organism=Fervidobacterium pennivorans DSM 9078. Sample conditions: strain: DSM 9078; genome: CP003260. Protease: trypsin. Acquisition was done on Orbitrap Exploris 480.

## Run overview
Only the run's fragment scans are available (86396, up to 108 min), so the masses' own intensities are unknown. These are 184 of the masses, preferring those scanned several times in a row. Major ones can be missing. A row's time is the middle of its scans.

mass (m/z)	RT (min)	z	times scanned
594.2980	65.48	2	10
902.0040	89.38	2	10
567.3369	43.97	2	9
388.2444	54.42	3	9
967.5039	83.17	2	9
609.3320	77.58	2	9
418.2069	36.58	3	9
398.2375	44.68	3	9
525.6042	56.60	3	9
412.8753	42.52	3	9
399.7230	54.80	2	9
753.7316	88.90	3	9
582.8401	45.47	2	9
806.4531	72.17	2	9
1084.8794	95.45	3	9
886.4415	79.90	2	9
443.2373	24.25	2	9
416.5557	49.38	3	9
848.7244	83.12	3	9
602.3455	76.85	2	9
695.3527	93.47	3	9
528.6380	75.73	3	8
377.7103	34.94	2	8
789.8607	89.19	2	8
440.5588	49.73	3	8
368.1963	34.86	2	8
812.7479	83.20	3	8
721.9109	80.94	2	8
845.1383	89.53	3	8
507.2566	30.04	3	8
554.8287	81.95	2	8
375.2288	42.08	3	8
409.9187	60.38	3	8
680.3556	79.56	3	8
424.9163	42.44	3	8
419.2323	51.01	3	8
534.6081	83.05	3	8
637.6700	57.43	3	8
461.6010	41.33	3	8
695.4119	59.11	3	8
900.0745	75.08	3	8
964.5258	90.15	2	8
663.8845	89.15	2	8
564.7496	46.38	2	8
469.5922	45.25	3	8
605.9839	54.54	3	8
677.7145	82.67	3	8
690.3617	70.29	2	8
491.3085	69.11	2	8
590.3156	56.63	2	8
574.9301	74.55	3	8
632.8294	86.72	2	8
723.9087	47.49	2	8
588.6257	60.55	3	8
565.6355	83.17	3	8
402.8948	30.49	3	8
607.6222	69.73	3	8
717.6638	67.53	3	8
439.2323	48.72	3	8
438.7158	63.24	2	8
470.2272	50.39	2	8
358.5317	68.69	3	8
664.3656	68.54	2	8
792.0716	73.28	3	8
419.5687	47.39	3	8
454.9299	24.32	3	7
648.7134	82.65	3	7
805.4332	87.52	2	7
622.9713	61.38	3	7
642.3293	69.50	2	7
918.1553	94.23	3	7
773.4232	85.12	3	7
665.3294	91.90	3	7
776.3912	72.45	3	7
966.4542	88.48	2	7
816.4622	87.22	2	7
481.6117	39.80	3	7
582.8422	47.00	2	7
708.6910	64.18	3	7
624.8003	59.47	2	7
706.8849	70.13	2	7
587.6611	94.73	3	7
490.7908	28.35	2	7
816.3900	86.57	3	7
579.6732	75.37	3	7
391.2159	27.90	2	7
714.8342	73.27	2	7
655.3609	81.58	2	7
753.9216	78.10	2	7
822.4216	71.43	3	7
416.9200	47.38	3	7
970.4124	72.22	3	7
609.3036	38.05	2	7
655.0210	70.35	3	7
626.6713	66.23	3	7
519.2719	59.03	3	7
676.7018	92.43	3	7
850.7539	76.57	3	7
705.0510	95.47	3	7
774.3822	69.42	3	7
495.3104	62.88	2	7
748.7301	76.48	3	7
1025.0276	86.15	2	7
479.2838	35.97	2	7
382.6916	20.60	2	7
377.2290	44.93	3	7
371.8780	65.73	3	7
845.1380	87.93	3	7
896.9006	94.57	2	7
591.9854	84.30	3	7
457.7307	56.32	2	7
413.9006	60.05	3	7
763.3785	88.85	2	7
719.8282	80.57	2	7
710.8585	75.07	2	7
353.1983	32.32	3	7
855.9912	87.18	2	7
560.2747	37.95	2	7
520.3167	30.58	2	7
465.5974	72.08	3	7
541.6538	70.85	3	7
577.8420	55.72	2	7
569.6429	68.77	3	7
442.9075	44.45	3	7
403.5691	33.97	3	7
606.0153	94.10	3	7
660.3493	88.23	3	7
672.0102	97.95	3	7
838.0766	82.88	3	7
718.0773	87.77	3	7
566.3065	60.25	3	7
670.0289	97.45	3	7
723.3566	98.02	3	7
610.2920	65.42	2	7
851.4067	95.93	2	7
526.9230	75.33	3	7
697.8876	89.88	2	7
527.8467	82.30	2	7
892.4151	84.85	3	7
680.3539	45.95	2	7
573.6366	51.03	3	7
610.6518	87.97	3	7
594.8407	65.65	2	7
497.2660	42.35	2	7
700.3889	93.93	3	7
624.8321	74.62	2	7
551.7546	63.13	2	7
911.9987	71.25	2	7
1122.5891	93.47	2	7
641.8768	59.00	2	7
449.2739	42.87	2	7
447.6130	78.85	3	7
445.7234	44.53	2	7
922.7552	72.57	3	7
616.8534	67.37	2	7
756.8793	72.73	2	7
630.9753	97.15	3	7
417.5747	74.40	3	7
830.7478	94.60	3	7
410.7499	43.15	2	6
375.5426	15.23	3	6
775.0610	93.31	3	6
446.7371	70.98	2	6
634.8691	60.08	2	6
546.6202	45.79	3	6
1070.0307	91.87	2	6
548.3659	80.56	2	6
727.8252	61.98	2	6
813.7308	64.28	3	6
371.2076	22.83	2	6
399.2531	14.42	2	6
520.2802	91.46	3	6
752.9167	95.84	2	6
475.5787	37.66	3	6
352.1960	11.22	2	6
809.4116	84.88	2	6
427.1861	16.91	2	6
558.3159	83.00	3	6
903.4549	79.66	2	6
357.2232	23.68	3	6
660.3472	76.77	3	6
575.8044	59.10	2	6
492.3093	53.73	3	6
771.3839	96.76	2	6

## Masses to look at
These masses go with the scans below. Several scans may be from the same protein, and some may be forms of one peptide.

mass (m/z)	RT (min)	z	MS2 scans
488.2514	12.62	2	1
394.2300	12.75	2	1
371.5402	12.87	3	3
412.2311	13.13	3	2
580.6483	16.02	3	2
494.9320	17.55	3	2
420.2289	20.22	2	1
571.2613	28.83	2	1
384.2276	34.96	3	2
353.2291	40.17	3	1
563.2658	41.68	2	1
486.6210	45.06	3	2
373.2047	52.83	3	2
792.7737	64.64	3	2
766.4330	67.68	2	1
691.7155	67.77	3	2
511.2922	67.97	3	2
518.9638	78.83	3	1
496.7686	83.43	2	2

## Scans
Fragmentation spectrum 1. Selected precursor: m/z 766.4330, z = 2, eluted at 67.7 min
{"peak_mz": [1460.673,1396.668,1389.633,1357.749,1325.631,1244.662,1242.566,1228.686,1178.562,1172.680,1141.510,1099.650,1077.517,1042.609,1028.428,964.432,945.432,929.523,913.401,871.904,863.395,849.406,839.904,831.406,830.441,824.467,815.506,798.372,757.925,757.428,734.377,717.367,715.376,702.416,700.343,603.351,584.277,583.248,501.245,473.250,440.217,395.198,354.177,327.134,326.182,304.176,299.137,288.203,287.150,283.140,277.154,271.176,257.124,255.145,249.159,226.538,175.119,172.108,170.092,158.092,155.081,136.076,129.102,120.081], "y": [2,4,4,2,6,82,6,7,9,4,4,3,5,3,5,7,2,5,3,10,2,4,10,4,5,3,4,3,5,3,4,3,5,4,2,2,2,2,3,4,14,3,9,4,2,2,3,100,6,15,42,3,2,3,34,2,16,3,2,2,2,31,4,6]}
Marked peaks: 120.081 [immonium F]; 158.092 [y_1-NH3]; 175.119 [y_1]; 271.176 [y_2-NH3]; 287.150 [b_2-NH3]; 288.203 [y_2]; 304.176 [b_2]; 603.351 [y_5]; 700.343 [b_6-NH3]; 702.416 [y_6]; 717.367 [b_6]; 757.428 [prec-H2O++]; 757.925 [prec-NH3++]; 815.506 [y_7]; 830.441 [b_7]; 929.523 [b_8]; 1042.609 [b_9]; 1099.650 [y_10]; 1228.686 [y_11]; 1244.662 [b_11]; 1357.749 [b_12]
Sequence: FREGNLIVLSDIR
Confidence in the match: 0.99
Source protein: Large ribosomal subunit protein uL4 (rplD, H9UD96)
Another precursor seems to contribute: IYYIPGQAFTIDDSKSSSM[Oxidation]R [z=3] - 277.154 [b_2]; 440.217 [b_3]; 583.248 [y_5]; 913.401 [y_8]; 1028.428 [y_9]; 1141.510 [y_10]; 1242.566 [y_11]; 1389.633 [y_12]; 1460.673 [y_13]

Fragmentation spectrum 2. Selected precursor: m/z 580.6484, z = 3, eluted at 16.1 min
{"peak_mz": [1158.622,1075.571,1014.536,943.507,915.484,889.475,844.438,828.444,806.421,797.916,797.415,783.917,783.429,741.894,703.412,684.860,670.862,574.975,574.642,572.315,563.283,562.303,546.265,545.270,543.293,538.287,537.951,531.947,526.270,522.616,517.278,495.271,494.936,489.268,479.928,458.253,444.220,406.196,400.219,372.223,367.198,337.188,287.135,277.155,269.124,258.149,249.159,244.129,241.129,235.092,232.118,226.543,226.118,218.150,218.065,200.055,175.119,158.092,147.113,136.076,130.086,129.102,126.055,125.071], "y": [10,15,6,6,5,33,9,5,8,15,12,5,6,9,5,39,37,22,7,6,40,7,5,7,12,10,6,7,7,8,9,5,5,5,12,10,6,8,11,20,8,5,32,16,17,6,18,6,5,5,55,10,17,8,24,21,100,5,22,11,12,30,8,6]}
Marked peaks: 129.102 [y_1-H2O]; 130.086 [y_1-NH3]; 147.113 [y_1]; 158.092 [b_3++]; 226.118 [int. VSG-H2O]; 241.129 [b_2-NH3]; 244.129 [int. VSG]; 372.223 [y_3]; 444.220 [b_4]; 543.293 [b_5]; 574.642 [prec-H2O+++]; 574.975 [prec-NH3+++]; 684.860 [b_13++]; 741.894 [y_14++]; 797.415 [b_15++]; 797.916 [b_15++ M+1]
Sequence: TRGEVSGGGRKPWPQK
Confidence in the match: 0.90
Source protein: Large ribosomal subunit protein uL4 (rplD, H9UD96)

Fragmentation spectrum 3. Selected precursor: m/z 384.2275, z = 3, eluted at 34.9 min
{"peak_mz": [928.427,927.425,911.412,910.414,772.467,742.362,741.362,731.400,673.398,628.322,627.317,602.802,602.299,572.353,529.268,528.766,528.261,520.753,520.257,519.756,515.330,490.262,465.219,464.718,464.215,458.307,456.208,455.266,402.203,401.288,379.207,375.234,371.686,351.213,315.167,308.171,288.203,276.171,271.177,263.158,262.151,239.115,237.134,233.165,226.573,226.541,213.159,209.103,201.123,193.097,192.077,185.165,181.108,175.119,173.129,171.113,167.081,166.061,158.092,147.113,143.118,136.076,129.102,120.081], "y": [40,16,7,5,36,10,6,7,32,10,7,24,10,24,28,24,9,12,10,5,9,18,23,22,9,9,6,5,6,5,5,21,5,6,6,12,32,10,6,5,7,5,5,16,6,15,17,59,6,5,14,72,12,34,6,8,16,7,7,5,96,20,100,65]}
Marked peaks: 143.118 [a_2]; 158.092 [y_1-NH3]; 171.113 [b_2]; 175.119 [y_1]; 271.177 [y_2-NH3]; 288.203 [y_2]; 308.171 [int. AHV]; 315.167 [int. VTGG]; 351.213 [a_4]; 379.207 [b_4]; 401.288 [y_3]; 455.266 [y_9++]; 458.307 [y_4]; 515.330 [y_5]; 572.353 [y_6]; 673.398 [y_7]; 772.467 [y_8]
Sequence: GIAHVTGGGILR
Confidence in the match: 0.99
Source protein: Phosphoribosylformylglycinamidine cyclo-ligase (Ferpe_1969, H9UES4)

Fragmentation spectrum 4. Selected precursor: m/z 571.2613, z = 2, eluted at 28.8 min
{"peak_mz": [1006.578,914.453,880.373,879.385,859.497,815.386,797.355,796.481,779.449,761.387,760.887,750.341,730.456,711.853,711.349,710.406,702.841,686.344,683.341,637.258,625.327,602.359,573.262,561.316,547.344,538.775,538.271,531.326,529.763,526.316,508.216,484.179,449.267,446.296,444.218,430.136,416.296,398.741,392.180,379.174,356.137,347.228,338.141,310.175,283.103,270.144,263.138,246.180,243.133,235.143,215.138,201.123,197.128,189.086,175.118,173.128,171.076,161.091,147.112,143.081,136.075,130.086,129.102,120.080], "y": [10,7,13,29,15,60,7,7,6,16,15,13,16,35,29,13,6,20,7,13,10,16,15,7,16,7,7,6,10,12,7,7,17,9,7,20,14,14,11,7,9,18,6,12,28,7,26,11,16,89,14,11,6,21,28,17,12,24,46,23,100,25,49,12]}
Marked peaks: 136.075 [immonium Y]; 175.118 [y_1]; 235.143 [a_2]; 263.138 [b_2]; 379.174 [y_3]; 392.180 [b_3]; 444.218 [y_4-CH4SO]; 508.216 [y_4]; 573.262 [y_5-CH4SO]; 637.258 [y_5]; 686.344 [y_6-CH4SO]; 750.341 [y_6]; 815.386 [y_7-CH4SO]; 879.385 [y_7]; 914.453 [y_8-CH4SO]
Sequence: YVEIEEGM[Oxidation]R
Confidence in the match: 0.99
Source protein: Phosphoribosylformylglycinamidine cyclo-ligase (Ferpe_1969, H9UES4)
Another precursor seems to contribute: STVGDENFEKADKLR [z=3] - 189.086 [b_2]; 416.296 [y_3]; 531.326 [y_4]; 602.359 [y_5]; 730.456 [y_6]; 859.497 [y_7]

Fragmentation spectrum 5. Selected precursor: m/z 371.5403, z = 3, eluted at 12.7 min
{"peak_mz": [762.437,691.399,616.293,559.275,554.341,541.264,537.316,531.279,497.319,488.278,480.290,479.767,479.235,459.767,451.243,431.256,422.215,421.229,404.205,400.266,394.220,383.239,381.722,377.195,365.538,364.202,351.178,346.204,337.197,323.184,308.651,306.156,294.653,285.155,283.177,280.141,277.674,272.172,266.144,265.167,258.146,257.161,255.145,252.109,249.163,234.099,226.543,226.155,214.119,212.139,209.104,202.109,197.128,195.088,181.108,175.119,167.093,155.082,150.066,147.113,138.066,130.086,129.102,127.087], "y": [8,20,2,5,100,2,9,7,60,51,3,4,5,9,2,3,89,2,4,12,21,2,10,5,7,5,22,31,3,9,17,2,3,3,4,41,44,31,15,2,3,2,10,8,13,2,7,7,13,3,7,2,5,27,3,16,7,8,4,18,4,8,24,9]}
Marked peaks: 127.087 [int. GP-CO]; 155.082 [int. GP]; 167.093 [a_2]; 175.119 [y_1]; 181.108 [int. AH-CO]; 195.088 [b_2]; 209.104 [int. AH]; 214.119 [int. GGV]; 226.155 [int. PK]; 234.099 [b_3-H2O]; 249.163 [y_4++]; 252.109 [b_3]; 255.145 [y_2-NH3]; 272.172 [y_2]; 277.674 [y_5++]; 280.141 [b_6++]; 283.177 [int. GPK]; 285.155 [int. GGVA]; 308.651 [b_7++]; 323.184 [a_4]; 346.204 [y_6++]; 351.178 [b_4]; 365.538 [prec-H2O+++]; 381.722 [y_7++]; 383.239 [y_3-NH3]; 394.220 [a_5]; 400.266 [y_3]; 404.205 [b_5-H2O]; 421.229 [b_9++]; 422.215 [b_5]; 431.256 [y_8++]; 459.767 [y_9++]; 479.767 [y_10-NH3++]; 480.290 [y_4-NH3]; 488.278 [y_10++]; 497.319 [y_4]; 531.279 [a_6]; 537.316 [y_5-NH3]; 541.264 [b_6-H2O]; 554.341 [y_5]; 559.275 [b_6]; 616.293 [b_7]; 691.399 [y_6]; 762.437 [y_7]
Sequence: HGGVAHGPKPR
Confidence in the match: 0.99
Source protein: Large ribosomal subunit protein uL4 (rplD, H9UD96)

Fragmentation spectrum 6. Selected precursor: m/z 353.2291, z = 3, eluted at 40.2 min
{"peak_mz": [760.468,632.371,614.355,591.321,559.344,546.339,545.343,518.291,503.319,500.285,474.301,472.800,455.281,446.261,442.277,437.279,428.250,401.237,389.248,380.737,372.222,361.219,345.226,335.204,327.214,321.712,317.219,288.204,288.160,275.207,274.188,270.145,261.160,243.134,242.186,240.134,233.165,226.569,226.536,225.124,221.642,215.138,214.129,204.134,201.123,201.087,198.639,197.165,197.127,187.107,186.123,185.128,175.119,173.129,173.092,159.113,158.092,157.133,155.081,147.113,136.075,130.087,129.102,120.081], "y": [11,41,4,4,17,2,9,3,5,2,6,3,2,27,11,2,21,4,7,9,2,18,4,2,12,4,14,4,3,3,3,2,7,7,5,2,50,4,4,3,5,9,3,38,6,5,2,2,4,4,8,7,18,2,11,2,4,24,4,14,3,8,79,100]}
Marked peaks: 157.133 [a_2]; 158.092 [y_1-NH3]; 175.119 [y_1]; 185.128 [b_2]; 274.188 [y_2]; 361.219 [y_3]; 372.222 [y_7-NH3++]; 380.737 [y_7++]; 437.279 [y_8++]; 472.800 [y_9++]; 474.301 [y_4]; 545.343 [y_5]; 632.371 [y_6]; 760.468 [y_7]
Sequence: LALKSALSVR
Confidence in the match: 0.99
Source protein: Large ribosomal subunit protein uL4 (rplD, H9UD96)

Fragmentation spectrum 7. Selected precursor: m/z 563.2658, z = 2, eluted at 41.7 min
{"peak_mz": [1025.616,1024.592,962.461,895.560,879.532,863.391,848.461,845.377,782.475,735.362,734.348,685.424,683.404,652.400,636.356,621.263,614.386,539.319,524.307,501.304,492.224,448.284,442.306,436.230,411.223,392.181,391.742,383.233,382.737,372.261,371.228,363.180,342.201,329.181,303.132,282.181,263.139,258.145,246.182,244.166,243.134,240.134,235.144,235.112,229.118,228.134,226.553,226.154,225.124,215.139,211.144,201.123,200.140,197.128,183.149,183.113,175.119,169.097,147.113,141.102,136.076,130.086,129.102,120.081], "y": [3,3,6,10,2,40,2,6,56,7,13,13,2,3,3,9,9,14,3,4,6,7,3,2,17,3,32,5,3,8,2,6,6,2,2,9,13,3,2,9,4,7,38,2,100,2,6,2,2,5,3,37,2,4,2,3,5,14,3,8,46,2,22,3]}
Compared with scan 4, this peptide measures about 15.99 Da lighter. The peaks in common include scan 4's b_2, b_3 and y_1. Moved by the same mass: that scan's y_3 to 363.180, y_4 to 492.224, y_5 to 621.263, y_6 to 734.348, y_7 to 863.391.
Marked peaks: 136.076 [immonium Y]; 175.119 [y_1]; 235.144 [a_2]; 263.139 [b_2]; 342.201 [int. VEI]; 363.180 [y_3]; 392.181 [b_3]; 492.224 [y_4]; 621.263 [y_5]; 734.348 [y_6]; 845.377 [y_7-H2O]; 863.391 [y_7]; 962.461 [y_8]
Sequence: YVEIEEGMR
Confidence in the match: 0.99
Source protein: Phosphoribosylformylglycinamidine cyclo-ligase (Ferpe_1969, H9UES4)

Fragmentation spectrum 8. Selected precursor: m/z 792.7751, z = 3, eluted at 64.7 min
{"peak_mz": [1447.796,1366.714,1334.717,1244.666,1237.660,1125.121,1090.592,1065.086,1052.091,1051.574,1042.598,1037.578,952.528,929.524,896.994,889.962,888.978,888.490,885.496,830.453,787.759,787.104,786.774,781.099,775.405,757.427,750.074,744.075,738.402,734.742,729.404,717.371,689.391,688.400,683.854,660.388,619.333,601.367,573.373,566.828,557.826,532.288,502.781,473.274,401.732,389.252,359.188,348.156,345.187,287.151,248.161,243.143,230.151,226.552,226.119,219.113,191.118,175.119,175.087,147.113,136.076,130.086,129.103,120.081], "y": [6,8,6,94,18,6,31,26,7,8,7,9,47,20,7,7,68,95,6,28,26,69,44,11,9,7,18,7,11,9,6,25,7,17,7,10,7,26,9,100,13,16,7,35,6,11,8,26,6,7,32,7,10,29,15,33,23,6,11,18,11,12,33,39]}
Compared with scan 1, this peptide measures about 844.45 Da heavier. Shared peaks include scan 1's b_6, b_7, b_8, b_9 and b_11. Shifted by that mass: scan 1's y_5 to 1447.796 (y_12 here).
Marked peaks: 120.081 [immonium F]; 129.103 [y_1-H2O]; 130.086 [y_1-NH3]; 147.113 [y_1]; 226.119 [int. PQ]; 230.151 [y_2-H2O]; 248.161 [y_2]; 287.151 [b_2-NH3]; 359.188 [b_6++]; 473.274 [y_4]; 532.288 [int. DIRF]; 557.826 [y_9-H2O++]; 566.828 [y_9++]; 601.367 [y_5]; 717.371 [b_6]; 757.427 [b_13++]; 786.774 [prec-H2O+++]; 787.104 [prec-NH3+++]; 830.453 [b_7]; 929.524 [b_8]; 952.528 [b_16++]; 1042.598 [b_9]; 1065.086 [b_18++]; 1244.666 [b_11]; 1334.717 [y_11]; 1447.796 [y_12]
Sequence: FREGNLIVLSDIRFDKPQTK
Confidence in the match: 0.99
Source protein: Large ribosomal subunit protein uL4 (rplD, H9UD96)

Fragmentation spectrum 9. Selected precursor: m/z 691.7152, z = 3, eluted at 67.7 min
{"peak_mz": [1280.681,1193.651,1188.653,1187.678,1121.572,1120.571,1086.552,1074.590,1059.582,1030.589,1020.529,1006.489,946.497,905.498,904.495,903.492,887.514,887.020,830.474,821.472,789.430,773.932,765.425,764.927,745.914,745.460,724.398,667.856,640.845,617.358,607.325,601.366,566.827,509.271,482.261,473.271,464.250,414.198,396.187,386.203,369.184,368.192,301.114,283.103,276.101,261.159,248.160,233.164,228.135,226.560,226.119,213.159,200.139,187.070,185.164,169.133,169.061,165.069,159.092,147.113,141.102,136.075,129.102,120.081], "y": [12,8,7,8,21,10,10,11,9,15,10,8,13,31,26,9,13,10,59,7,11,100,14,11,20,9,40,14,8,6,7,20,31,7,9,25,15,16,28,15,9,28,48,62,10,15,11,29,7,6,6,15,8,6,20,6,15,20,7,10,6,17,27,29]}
Relative to scan 8, the neutral mass is about 303.18 Da lighter. Recurring here: that scan's y_1, y_2, y_4, y_5 and y_9++. Shifted by that mass: scan 8's b_6 to 414.198 (b_4 here).
Marked peaks: 120.081 [immonium F]; 129.102 [y_1-H2O]; 147.113 [y_1]; 169.061 [b_2-H2O]; 185.164 [int. IV-CO]; 187.070 [b_2]; 213.159 [int. IV]; 226.119 [int. PQ]; 228.135 [y_4-H2O++]; 248.160 [y_2]; 283.103 [b_3-H2O]; 301.114 [b_3]; 386.203 [a_4]; 396.187 [b_4-H2O]; 414.198 [b_4]; 473.271 [y_4]; 509.271 [b_5-H2O]; 566.827 [y_9++]; 601.366 [y_5]; 667.856 [y_11++]; 724.398 [y_12++]; 764.927 [y_13-H2O++]; 765.425 [y_13-NH3++]; 773.932 [y_13++]; 821.472 [y_14-H2O++]; 830.474 [y_14++]; 887.020 [y_15++]; 887.514 [y_15++ M+1]; 904.495 [b_16-H2O++]; 1193.651 [b_11-NH3]
Sequence: EGNLIVLSDIRFDKPQTK
Confidence in the match: 0.99
Source protein: Large ribosomal subunit protein uL4 (rplD, H9UD96)
Another precursor seems to contribute: M[Oxidation]QGYSPLSYGEVKEIVTR [z=3] - 276.101 [b_2]; 617.358 [y_5]; 745.460 [y_6]; 1030.589 [y_9]; 1280.681 [y_11]

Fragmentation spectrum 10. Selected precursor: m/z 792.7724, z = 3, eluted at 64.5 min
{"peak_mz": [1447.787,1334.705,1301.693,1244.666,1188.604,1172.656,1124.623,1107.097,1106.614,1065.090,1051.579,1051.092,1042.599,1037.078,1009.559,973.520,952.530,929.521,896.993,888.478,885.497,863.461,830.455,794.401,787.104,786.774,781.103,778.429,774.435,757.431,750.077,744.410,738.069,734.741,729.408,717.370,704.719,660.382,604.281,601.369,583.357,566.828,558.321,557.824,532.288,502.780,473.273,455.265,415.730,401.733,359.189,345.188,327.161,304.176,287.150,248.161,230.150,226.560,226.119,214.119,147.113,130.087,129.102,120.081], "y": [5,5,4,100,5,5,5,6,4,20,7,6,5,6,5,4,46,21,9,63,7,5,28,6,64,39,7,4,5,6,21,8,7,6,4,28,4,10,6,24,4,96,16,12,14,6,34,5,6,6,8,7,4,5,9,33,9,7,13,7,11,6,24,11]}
Same precursor as scan 8 and at about the same time. Recurring here: that scan's b_18++, y_1, y_2, y_4, y_5, y_9++, y_11 and y_12.
Marked peaks: 120.081 [immonium F]; 129.102 [y_1-H2O]; 130.087 [y_1-NH3]; 147.113 [y_1]; 226.119 [int. PQ]; 230.150 [y_2-H2O]; 248.161 [y_2]; 287.150 [b_2-NH3]; 304.176 [b_2]; 359.189 [b_6++]; 415.730 [b_7++]; 455.265 [y_4-H2O]; 473.273 [y_4]; 532.288 [int. DIRF]; 557.824 [y_9-H2O++]; 558.321 [y_9-NH3++]; 566.828 [y_9++]; 583.357 [y_5-H2O]; 601.369 [y_5]; 604.281 [b_5]; 717.370 [b_6]; 757.431 [b_13++]; 786.774 [prec-H2O+++]; 787.104 [prec-NH3+++]; 830.455 [b_7]; 863.461 [y_7]; 888.478 [b_15++]; 929.521 [b_8]; 952.530 [b_16++]; 1037.078 [y_18++]; 1042.599 [b_9]; 1065.090 [b_18++]; 1107.097 [b_19-NH3++]; 1244.666 [b_11]; 1334.705 [y_11]; 1447.787 [y_12]
Sequence: FREGNLIVLSDIRFDKPQTK
Confidence in the match: 0.99
Source protein: Large ribosomal subunit protein uL4 (rplD, H9UD96)

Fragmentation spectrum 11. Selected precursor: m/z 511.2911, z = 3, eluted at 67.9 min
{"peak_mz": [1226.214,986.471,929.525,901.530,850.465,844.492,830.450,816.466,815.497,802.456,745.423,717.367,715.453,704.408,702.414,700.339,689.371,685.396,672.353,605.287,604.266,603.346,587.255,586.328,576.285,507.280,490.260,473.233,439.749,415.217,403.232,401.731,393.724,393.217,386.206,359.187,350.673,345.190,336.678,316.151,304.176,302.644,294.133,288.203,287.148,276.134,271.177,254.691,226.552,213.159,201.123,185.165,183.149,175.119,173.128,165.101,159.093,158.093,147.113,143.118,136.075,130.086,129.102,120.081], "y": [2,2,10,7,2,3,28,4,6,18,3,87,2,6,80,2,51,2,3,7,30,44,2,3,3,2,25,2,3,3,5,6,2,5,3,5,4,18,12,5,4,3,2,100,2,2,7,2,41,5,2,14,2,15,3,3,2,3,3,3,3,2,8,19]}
Same neutral mass as scan 1, at another charge and at about the same time. Shared peaks include that scan's b_6, b_7, b_8, y_1, y_2, y_5, y_6 and y_7.
Marked peaks: 120.081 [immonium F]; 158.093 [y_1-NH3]; 173.128 [int. LS-CO]; 175.119 [y_1]; 185.165 [int. IV-CO]; 201.123 [int. LS]; 213.159 [int. IV]; 271.177 [y_2-NH3]; 287.148 [b_2-NH3]; 288.203 [y_2]; 294.133 [b_5-NH3++]; 302.644 [b_5++]; 304.176 [b_2]; 316.151 [int. LSD]; 350.673 [b_6-NH3++]; 359.187 [b_6++]; 386.206 [y_3-NH3]; 403.232 [y_3]; 415.217 [int. VLSD]; 473.233 [y_4-NH3]; 490.260 [y_4]; 587.255 [b_5-NH3]; 603.346 [y_5]; 689.371 [a_6]; 700.339 [b_6-NH3]; 702.414 [y_6]; 717.367 [b_6]; 802.456 [a_7]; 815.497 [y_7]; 830.450 [b_7]; 901.530 [a_8]; 929.525 [b_8]
Sequence: FREGNLIVLSDIR
Confidence in the match: 0.99
Source protein: Large ribosomal subunit protein uL4 (rplD, H9UD96)

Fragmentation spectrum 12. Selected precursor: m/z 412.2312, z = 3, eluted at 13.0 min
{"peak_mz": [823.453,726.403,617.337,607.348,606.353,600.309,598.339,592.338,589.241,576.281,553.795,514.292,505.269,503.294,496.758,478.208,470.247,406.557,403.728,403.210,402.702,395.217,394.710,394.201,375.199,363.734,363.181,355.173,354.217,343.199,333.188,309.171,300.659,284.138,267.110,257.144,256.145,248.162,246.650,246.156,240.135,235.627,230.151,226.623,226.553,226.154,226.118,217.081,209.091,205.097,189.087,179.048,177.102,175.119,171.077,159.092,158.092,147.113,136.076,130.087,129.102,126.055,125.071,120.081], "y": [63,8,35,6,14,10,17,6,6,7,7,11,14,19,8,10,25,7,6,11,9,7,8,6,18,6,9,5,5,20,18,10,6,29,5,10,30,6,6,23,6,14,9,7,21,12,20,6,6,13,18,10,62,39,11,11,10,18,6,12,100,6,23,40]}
Marked peaks: 158.092 [y_1-NH3]; 159.092 [immonium W]; 175.119 [y_1]; 226.154 [b_2]; 226.623 [y_4-H2O++]; 235.627 [y_4++]; 333.188 [y_3]; 406.557 [prec-NH3+++]; 470.247 [y_4]; 496.758 [y_8-NH3++]; 505.269 [y_8++]; 553.795 [y_9++]; 598.339 [y_5]; 726.403 [y_6]; 823.453 [y_7]
Sequence: KPWPQKHTGR
Confidence in the match: 0.99
Source protein: Large ribosomal subunit protein uL4 (rplD, H9UD96)

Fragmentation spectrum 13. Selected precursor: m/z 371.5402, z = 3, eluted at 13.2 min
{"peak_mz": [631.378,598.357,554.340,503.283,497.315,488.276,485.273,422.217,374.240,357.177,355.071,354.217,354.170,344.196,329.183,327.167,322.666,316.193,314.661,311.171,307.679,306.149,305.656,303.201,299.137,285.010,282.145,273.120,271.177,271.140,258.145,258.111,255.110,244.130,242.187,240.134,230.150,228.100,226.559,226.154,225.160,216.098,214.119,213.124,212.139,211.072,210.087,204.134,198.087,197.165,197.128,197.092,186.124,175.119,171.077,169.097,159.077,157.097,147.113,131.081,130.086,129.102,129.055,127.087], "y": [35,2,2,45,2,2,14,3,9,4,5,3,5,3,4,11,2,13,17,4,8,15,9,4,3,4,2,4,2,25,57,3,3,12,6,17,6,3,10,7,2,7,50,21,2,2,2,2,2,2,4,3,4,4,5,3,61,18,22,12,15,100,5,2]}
Same precursor as scan 5. Recurring here: that scan's b_5, y_1, y_4, y_5 and y_10++.
Marked peaks: 175.119 [y_1]; 271.140 [b_6-H2O++]; 357.177 [b_8++]; 422.217 [b_5]; 488.276 [y_10++]; 497.315 [y_4]; 554.340 [y_5]
Sequence: HGGVAHGPKPR
Confidence in the match: 0.90
Source protein: Large ribosomal subunit protein uL4 (rplD, H9UD96)

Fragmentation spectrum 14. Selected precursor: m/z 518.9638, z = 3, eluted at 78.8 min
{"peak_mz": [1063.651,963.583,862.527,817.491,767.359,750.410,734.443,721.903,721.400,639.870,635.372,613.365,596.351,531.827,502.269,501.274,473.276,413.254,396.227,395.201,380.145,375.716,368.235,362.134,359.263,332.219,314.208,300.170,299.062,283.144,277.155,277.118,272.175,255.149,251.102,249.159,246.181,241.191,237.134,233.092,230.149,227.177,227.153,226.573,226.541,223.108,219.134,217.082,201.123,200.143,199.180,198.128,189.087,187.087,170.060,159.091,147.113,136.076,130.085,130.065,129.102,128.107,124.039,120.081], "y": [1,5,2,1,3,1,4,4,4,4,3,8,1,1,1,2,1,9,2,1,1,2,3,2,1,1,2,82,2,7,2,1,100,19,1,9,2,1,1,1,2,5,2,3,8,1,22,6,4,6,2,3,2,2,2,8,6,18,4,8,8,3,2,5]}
Marked peaks: 120.081 [immonium F]; 129.102 [y_1-H2O]; 130.085 [y_1-NH3]; 136.076 [immonium Y]; 147.113 [y_1]; 246.181 [y_2]; 249.159 [a_2]; 277.155 [b_2]; 359.263 [y_3]; 531.827 [y_9++]; 596.351 [y_10++]; 635.372 [y_5]; 639.870 [y_11++]; 721.400 [y_12++]; 721.903 [y_12++ M+1]; 734.443 [y_6]; 862.527 [y_7]; 963.583 [y_8]
Sequence: IYSEVTKVFELVK
Confidence in the match: 0.99
Source protein: Phosphoribosylformylglycinamidine cyclo-ligase (Ferpe_1969, H9UES4)

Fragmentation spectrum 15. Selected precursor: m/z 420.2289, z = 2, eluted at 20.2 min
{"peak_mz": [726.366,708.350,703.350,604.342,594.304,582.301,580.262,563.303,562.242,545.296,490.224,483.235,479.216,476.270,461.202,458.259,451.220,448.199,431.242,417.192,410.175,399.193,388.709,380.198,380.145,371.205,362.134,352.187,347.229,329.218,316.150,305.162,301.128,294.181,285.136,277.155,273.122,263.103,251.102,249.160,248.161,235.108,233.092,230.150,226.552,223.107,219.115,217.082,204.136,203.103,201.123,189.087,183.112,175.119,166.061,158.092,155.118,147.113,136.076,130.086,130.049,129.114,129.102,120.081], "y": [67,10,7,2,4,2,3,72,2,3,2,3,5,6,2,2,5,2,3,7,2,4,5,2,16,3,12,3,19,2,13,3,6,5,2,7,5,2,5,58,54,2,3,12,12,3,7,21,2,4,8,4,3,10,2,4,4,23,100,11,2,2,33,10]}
Compared with scan 14, this peptide measures about 715.43 Da lighter. Shared peaks include scan 14's b_2 and y_1. Shifted by that mass: scan 14's y_8 to 248.161 (y_2 here).
Marked peaks: 129.102 [y_1-H2O]; 130.086 [y_1-NH3]; 136.076 [immonium Y]; 147.113 [y_1]; 183.112 [int. VT-H2O]; 189.087 [int. SE-CO]; 201.123 [int. VT]; 217.082 [int. SE]; 223.107 [int. YS-CO]; 230.150 [y_2-H2O]; 233.092 [int. YS-H2O]; 248.161 [y_2]; 249.160 [a_2]; 251.102 [int. YS]; 277.155 [b_2]; 316.150 [int. SEV]; 329.218 [y_3-H2O]; 347.229 [y_3]; 362.134 [int. YSE-H2O]; 380.145 [int. YSE]; 458.259 [y_4-H2O]; 476.270 [y_4]; 479.216 [int. YSEV]; 545.296 [y_5-H2O]; 563.303 [y_5]; 708.350 [y_6-H2O]; 726.366 [y_6]
Sequence: IYSEVTK
Confidence in the match: 0.99
Source protein: Phosphoribosylformylglycinamidine cyclo-ligase (Ferpe_1969, H9UES4)

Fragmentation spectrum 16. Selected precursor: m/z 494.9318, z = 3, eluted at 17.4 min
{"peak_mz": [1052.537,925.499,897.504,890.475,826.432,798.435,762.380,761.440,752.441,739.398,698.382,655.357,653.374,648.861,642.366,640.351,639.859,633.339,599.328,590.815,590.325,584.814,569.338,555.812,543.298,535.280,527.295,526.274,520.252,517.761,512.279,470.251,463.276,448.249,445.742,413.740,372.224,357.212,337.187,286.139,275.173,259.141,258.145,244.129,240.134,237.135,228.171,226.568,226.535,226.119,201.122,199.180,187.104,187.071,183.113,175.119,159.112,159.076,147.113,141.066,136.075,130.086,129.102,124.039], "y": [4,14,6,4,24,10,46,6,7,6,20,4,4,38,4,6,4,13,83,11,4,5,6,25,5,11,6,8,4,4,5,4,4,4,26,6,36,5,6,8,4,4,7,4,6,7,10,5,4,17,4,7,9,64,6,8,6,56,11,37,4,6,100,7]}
Relative to scan 2, this peptide measures about 257.15 Da lighter. Shared peaks include scan 2's y_1 and y_3. Moved by the same mass: that scan's b_4 to 187.071 (b_2 here), b_5 to 286.139 (b_3 here).
Marked peaks: 129.102 [y_1-H2O]; 130.086 [y_1-NH3]; 147.113 [y_1]; 159.076 [a_2]; 187.071 [b_2]; 226.119 [int. PQ]; 244.129 [int. VSG]; 258.145 [a_3]; 275.173 [y_2]; 286.139 [b_3]; 372.224 [y_3]; 527.295 [y_9++]; 555.812 [y_10++]; 590.325 [y_11-H2O++]; 590.815 [y_11-NH3++]; 599.328 [y_11++]; 639.859 [y_12-H2O++]; 640.351 [y_12-NH3++]; 648.861 [y_12++]; 655.357 [y_5]
Sequence: GEVSGGGRKPWPQK
Confidence in the match: 0.99
Source protein: Large ribosomal subunit protein uL4 (rplD, H9UD96)
Another precursor seems to contribute: VKELM[Oxidation]TPR [z=2] - 175.119 [y_1]; 228.171 [b_2]; 357.212 [b_3]; 520.252 [y_4]; 633.339 [y_5]; 762.380 [y_6]; 890.475 [y_7]

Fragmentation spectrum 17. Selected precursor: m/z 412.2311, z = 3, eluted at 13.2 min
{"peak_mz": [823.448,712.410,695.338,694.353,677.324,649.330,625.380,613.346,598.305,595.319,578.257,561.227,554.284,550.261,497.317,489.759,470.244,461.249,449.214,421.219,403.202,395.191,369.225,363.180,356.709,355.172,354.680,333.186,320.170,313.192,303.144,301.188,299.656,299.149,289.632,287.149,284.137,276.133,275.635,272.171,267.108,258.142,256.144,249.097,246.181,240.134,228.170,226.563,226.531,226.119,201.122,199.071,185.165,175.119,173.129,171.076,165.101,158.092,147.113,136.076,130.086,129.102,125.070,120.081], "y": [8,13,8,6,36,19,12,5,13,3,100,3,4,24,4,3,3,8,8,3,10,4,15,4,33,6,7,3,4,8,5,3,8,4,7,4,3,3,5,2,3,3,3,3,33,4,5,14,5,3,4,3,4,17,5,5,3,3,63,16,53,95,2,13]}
Marked peaks: none
Sequence: no confident match

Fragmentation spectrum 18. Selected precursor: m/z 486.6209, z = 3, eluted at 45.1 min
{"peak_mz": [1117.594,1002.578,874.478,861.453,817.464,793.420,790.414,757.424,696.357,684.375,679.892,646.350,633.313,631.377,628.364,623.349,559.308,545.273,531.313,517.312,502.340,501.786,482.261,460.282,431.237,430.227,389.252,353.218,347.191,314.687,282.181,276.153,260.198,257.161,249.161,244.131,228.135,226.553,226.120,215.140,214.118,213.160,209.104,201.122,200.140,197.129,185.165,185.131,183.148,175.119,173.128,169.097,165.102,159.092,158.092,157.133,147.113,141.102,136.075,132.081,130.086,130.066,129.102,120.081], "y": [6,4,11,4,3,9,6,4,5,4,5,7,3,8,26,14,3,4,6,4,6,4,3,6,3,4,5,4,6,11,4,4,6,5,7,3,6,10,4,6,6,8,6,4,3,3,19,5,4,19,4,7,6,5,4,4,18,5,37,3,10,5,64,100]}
Marked peaks: 158.092 [y_1-NH3]; 159.092 [immonium W]; 175.119 [y_1]; 185.165 [a_2]; 213.160 [b_2]; 389.252 [y_3]; 501.786 [y_8++]; 502.340 [y_4]; 559.308 [y_9++]; 623.349 [y_10++]; 631.377 [y_5]; 679.892 [y_11++]; 817.464 [y_6]; 874.478 [y_7]; 1002.578 [y_8]; 1117.594 [y_9]
Sequence: VLKDKGWEITIR
Confidence in the match: 0.99
Source protein: Phosphoribosylformylglycinamidine cyclo-ligase (Ferpe_1969, H9UES4)

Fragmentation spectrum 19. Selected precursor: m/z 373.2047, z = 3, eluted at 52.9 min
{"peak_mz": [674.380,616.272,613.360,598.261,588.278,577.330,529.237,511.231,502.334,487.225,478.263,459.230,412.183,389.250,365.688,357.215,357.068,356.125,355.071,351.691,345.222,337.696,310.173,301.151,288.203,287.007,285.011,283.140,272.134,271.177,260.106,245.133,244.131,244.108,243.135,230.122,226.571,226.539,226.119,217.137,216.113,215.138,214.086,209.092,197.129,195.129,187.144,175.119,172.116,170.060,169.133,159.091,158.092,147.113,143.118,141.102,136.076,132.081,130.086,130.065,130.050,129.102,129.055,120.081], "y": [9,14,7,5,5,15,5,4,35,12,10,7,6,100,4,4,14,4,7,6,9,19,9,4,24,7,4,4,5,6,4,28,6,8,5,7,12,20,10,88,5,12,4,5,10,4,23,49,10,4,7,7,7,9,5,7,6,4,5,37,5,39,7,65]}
Relative to scan 18, this peptide measures about 340.25 Da lighter. Recurring here: scan 18's y_1, y_3 and y_4.
Marked peaks: 158.092 [y_1-NH3]; 159.091 [immonium W]; 175.119 [y_1]; 195.129 [y_3++]; 226.119 [b_2-H2O]; 244.131 [b_2]; 271.177 [y_2-NH3]; 283.140 [b_3-H2O]; 288.203 [y_2]; 301.151 [b_3]; 389.250 [y_3]; 487.225 [b_4]; 502.334 [y_4]; 588.278 [a_5]; 598.261 [b_5-H2O]; 616.272 [b_5]
Sequence: DKGWEITIR
Confidence in the match: 0.99
Source protein: Phosphoribosylformylglycinamidine cyclo-ligase (Ferpe_1969, H9UES4)

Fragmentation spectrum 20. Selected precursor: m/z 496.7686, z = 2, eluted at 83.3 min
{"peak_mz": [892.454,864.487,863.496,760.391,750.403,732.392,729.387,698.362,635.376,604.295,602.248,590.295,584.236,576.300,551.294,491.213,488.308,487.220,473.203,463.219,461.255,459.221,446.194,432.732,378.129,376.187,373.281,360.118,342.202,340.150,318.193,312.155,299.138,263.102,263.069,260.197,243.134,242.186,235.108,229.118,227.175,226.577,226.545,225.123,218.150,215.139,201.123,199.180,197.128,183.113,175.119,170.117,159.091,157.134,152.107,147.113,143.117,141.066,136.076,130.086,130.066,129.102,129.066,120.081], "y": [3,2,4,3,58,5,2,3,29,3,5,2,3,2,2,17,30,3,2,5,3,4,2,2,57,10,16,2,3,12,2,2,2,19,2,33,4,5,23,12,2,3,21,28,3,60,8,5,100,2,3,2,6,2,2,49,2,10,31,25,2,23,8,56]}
Marked peaks: 120.081 [immonium F]; 129.102 [y_1-H2O]; 130.086 [y_1-NH3]; 147.113 [y_1]; 199.180 [int. LL-CO]; 201.123 [int. LD-CO]; 215.139 [a_2]; 225.123 [b_2-H2O]; 227.175 [int. LL]; 229.118 [int. LD]; 235.108 [int. DF-CO]; 242.186 [y_2-H2O]; 243.134 [b_2]; 260.197 [y_2]; 263.102 [int. DF]; 318.193 [y_5++]; 340.150 [b_3-H2O]; 342.202 [int. DLL]; 373.281 [y_3]; 376.187 [int. LDF]; 378.129 [int. DFD]; 487.220 [b_4-H2O]; 488.308 [y_4]; 491.213 [int. LDFD]; 602.248 [b_5-H2O]; 635.376 [y_5]; 732.392 [y_6-H2O]; 750.403 [y_6]
Sequence: ELDFDLLK
Confidence in the match: 0.99
Source protein: Phosphoribosylformylglycinamidine cyclo-ligase (Ferpe_1969, H9UES4)

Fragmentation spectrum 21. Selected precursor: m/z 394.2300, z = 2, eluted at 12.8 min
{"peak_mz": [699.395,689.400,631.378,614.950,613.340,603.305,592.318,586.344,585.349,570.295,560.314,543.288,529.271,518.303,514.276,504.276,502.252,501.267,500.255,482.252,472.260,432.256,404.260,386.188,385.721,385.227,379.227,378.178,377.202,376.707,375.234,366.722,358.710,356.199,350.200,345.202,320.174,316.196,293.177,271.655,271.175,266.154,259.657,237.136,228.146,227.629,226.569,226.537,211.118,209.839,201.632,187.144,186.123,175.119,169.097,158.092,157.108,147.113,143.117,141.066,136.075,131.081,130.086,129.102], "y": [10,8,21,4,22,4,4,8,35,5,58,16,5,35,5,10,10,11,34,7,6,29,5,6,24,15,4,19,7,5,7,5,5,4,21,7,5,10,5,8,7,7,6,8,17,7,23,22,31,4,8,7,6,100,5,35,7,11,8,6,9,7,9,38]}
Marked peaks: 157.108 [y_1-H2O]; 158.092 [y_1-NH3]; 175.119 [y_1]; 211.118 [b_2-NH3]; 228.146 [b_2]; 271.175 [y_2-NH3]; 271.655 [y_5-H2O++]; 350.200 [y_6-NH3++]; 356.199 [b_3]; 358.710 [y_6++]; 375.234 [y_3]; 385.227 [prec-H2O++]; 385.721 [prec-NH3++]; 432.256 [y_4]; 472.260 [a_5]; 482.252 [b_5-H2O]; 500.255 [b_5]; 543.288 [y_5-NH3]; 560.314 [y_5]; 585.349 [a_6]; 613.340 [b_6]; 699.395 [y_6-NH3]
Sequence: ARQGSIR
Confidence in the match: 0.99
Source protein: Large ribosomal subunit protein uL4 (rplD, H9UD96)

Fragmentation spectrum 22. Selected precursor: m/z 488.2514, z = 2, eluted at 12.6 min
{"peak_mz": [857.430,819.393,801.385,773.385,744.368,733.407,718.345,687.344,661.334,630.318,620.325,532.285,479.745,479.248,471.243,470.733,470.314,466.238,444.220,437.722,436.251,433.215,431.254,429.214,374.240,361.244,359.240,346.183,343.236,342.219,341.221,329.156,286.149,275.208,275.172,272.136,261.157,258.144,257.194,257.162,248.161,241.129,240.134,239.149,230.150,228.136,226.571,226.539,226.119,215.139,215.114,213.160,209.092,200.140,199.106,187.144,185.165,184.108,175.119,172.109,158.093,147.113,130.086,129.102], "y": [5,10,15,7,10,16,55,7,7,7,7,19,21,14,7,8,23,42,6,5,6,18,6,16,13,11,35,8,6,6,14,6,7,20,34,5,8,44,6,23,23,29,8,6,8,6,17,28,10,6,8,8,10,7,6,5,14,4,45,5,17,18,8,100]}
Marked peaks: 158.093 [y_1-NH3]; 175.119 [y_1]; 215.114 [y_2-NH3]; 241.129 [b_2-NH3]; 272.136 [y_3-NH3]; 329.156 [y_4-NH3]; 346.183 [y_4]; 429.214 [y_9-NH3++]; 433.215 [y_5]; 437.722 [y_9++]; 444.220 [b_4]; 479.248 [prec-H2O++]; 479.745 [prec-NH3++]; 532.285 [y_6]; 630.318 [b_6]; 661.334 [y_7]; 687.344 [b_7]; 718.345 [y_8]; 744.368 [b_8]; 773.385 [a_9]; 801.385 [b_9]; 857.430 [y_9-NH3]
Sequence: TRGEVSGGGR
Confidence in the match: 0.99
Source protein: Large ribosomal subunit protein uL4 (rplD, H9UD96)

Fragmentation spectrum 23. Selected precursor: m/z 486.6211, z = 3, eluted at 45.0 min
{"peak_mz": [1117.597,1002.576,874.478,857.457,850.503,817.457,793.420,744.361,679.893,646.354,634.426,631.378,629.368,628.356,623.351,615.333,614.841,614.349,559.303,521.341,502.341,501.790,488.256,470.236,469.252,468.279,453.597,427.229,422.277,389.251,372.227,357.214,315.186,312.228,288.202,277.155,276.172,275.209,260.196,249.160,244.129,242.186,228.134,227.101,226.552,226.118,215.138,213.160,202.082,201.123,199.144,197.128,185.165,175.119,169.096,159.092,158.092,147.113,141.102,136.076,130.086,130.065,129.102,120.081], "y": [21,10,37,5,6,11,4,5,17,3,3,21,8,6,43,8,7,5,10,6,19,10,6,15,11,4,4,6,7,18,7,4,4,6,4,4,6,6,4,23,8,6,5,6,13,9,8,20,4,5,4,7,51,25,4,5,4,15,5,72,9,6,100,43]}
The same precursor as scan 18 and at about the same time. Recurring here: scan 18's y_6, y_7, y_8, y_8++, y_9, y_9++, y_10++ and y_11++.
Marked peaks: 158.092 [y_1-NH3]; 159.092 [immonium W]; 175.119 [y_1]; 185.165 [a_2]; 197.128 [int. IT-H2O]; 213.160 [b_2]; 215.138 [int. IT]; 242.186 [int. LK]; 244.129 [int. KD]; 288.202 [y_2]; 357.214 [int. LKD]; 372.227 [y_3-NH3]; 389.251 [y_3]; 453.597 [y_11+++]; 501.790 [y_8++]; 559.303 [y_9++]; 614.349 [y_5-NH3]; 614.841 [y_10-NH3++]; 623.351 [y_10++]; 631.378 [y_5]; 679.893 [y_11++]; 817.457 [y_6]; 857.457 [y_7-NH3]; 874.478 [y_7]; 1002.576 [y_8]; 1117.597 [y_9]
Sequence: VLKDKGWEITIR
Confidence in the match: 0.99
Source protein: Phosphoribosylformylglycinamidine cyclo-ligase (Ferpe_1969, H9UES4)

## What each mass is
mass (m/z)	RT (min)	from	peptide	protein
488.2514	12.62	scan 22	TRGEVSGGGR	rplD
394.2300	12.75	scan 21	ARQGSIR	rplD
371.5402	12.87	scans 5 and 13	HGGVAHGPKPR	rplD
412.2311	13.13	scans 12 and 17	KPWPQKHTGR	rplD
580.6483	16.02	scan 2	TRGEVSGGGRKPWPQK	rplD
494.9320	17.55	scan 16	GEVSGGGRKPWPQK	rplD
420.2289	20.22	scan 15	IYSEVTK	Phosphoribosylformylglycinamidine cyclo-ligase (H9UES4)
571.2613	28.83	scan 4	YVEIEEGM[Oxidation]R	Phosphoribosylformylglycinamidine cyclo-ligase (H9UES4)
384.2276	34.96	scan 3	GIAHVTGGGILR	Phosphoribosylformylglycinamidine cyclo-ligase (H9UES4)
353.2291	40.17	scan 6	LALKSALSVR	rplD
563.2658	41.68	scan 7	YVEIEEGMR	Phosphoribosylformylglycinamidine cyclo-ligase (H9UES4)
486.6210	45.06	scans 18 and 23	VLKDKGWEITIR	Phosphoribosylformylglycinamidine cyclo-ligase (H9UES4)
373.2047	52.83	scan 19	DKGWEITIR	Phosphoribosylformylglycinamidine cyclo-ligase (H9UES4)
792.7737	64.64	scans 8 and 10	FREGNLIVLSDIRFDKPQTK	rplD
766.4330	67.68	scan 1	FREGNLIVLSDIR	rplD
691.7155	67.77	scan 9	EGNLIVLSDIRFDKPQTK	rplD
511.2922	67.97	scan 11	FREGNLIVLSDIR	rplD
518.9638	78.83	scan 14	IYSEVTKVFELVK	Phosphoribosylformylglycinamidine cyclo-ligase (H9UES4)
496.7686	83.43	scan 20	ELDFDLLK	Phosphoribosylformylglycinamidine cyclo-ligase (H9UES4)

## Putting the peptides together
- Scans 1, 2, 5, 6, 8, 9, 10, 11, 12, 13, 16, 21 and 22: 10 peptides of Large ribosomal subunit protein uL4 (rplD, H9UD96). These scans cover residues 53-79, 85-95 and 108-137 of its 223 residues.
- Scans 3, 4, 7, 14, 15, 18, 19, 20 and 23: 7 peptides of Phosphoribosylformylglycinamidine cyclo-ligase (Ferpe_1969, H9UES4). These scans cover residues 219-226, 230-254, 259-270 and 281-289 of its 330 residues.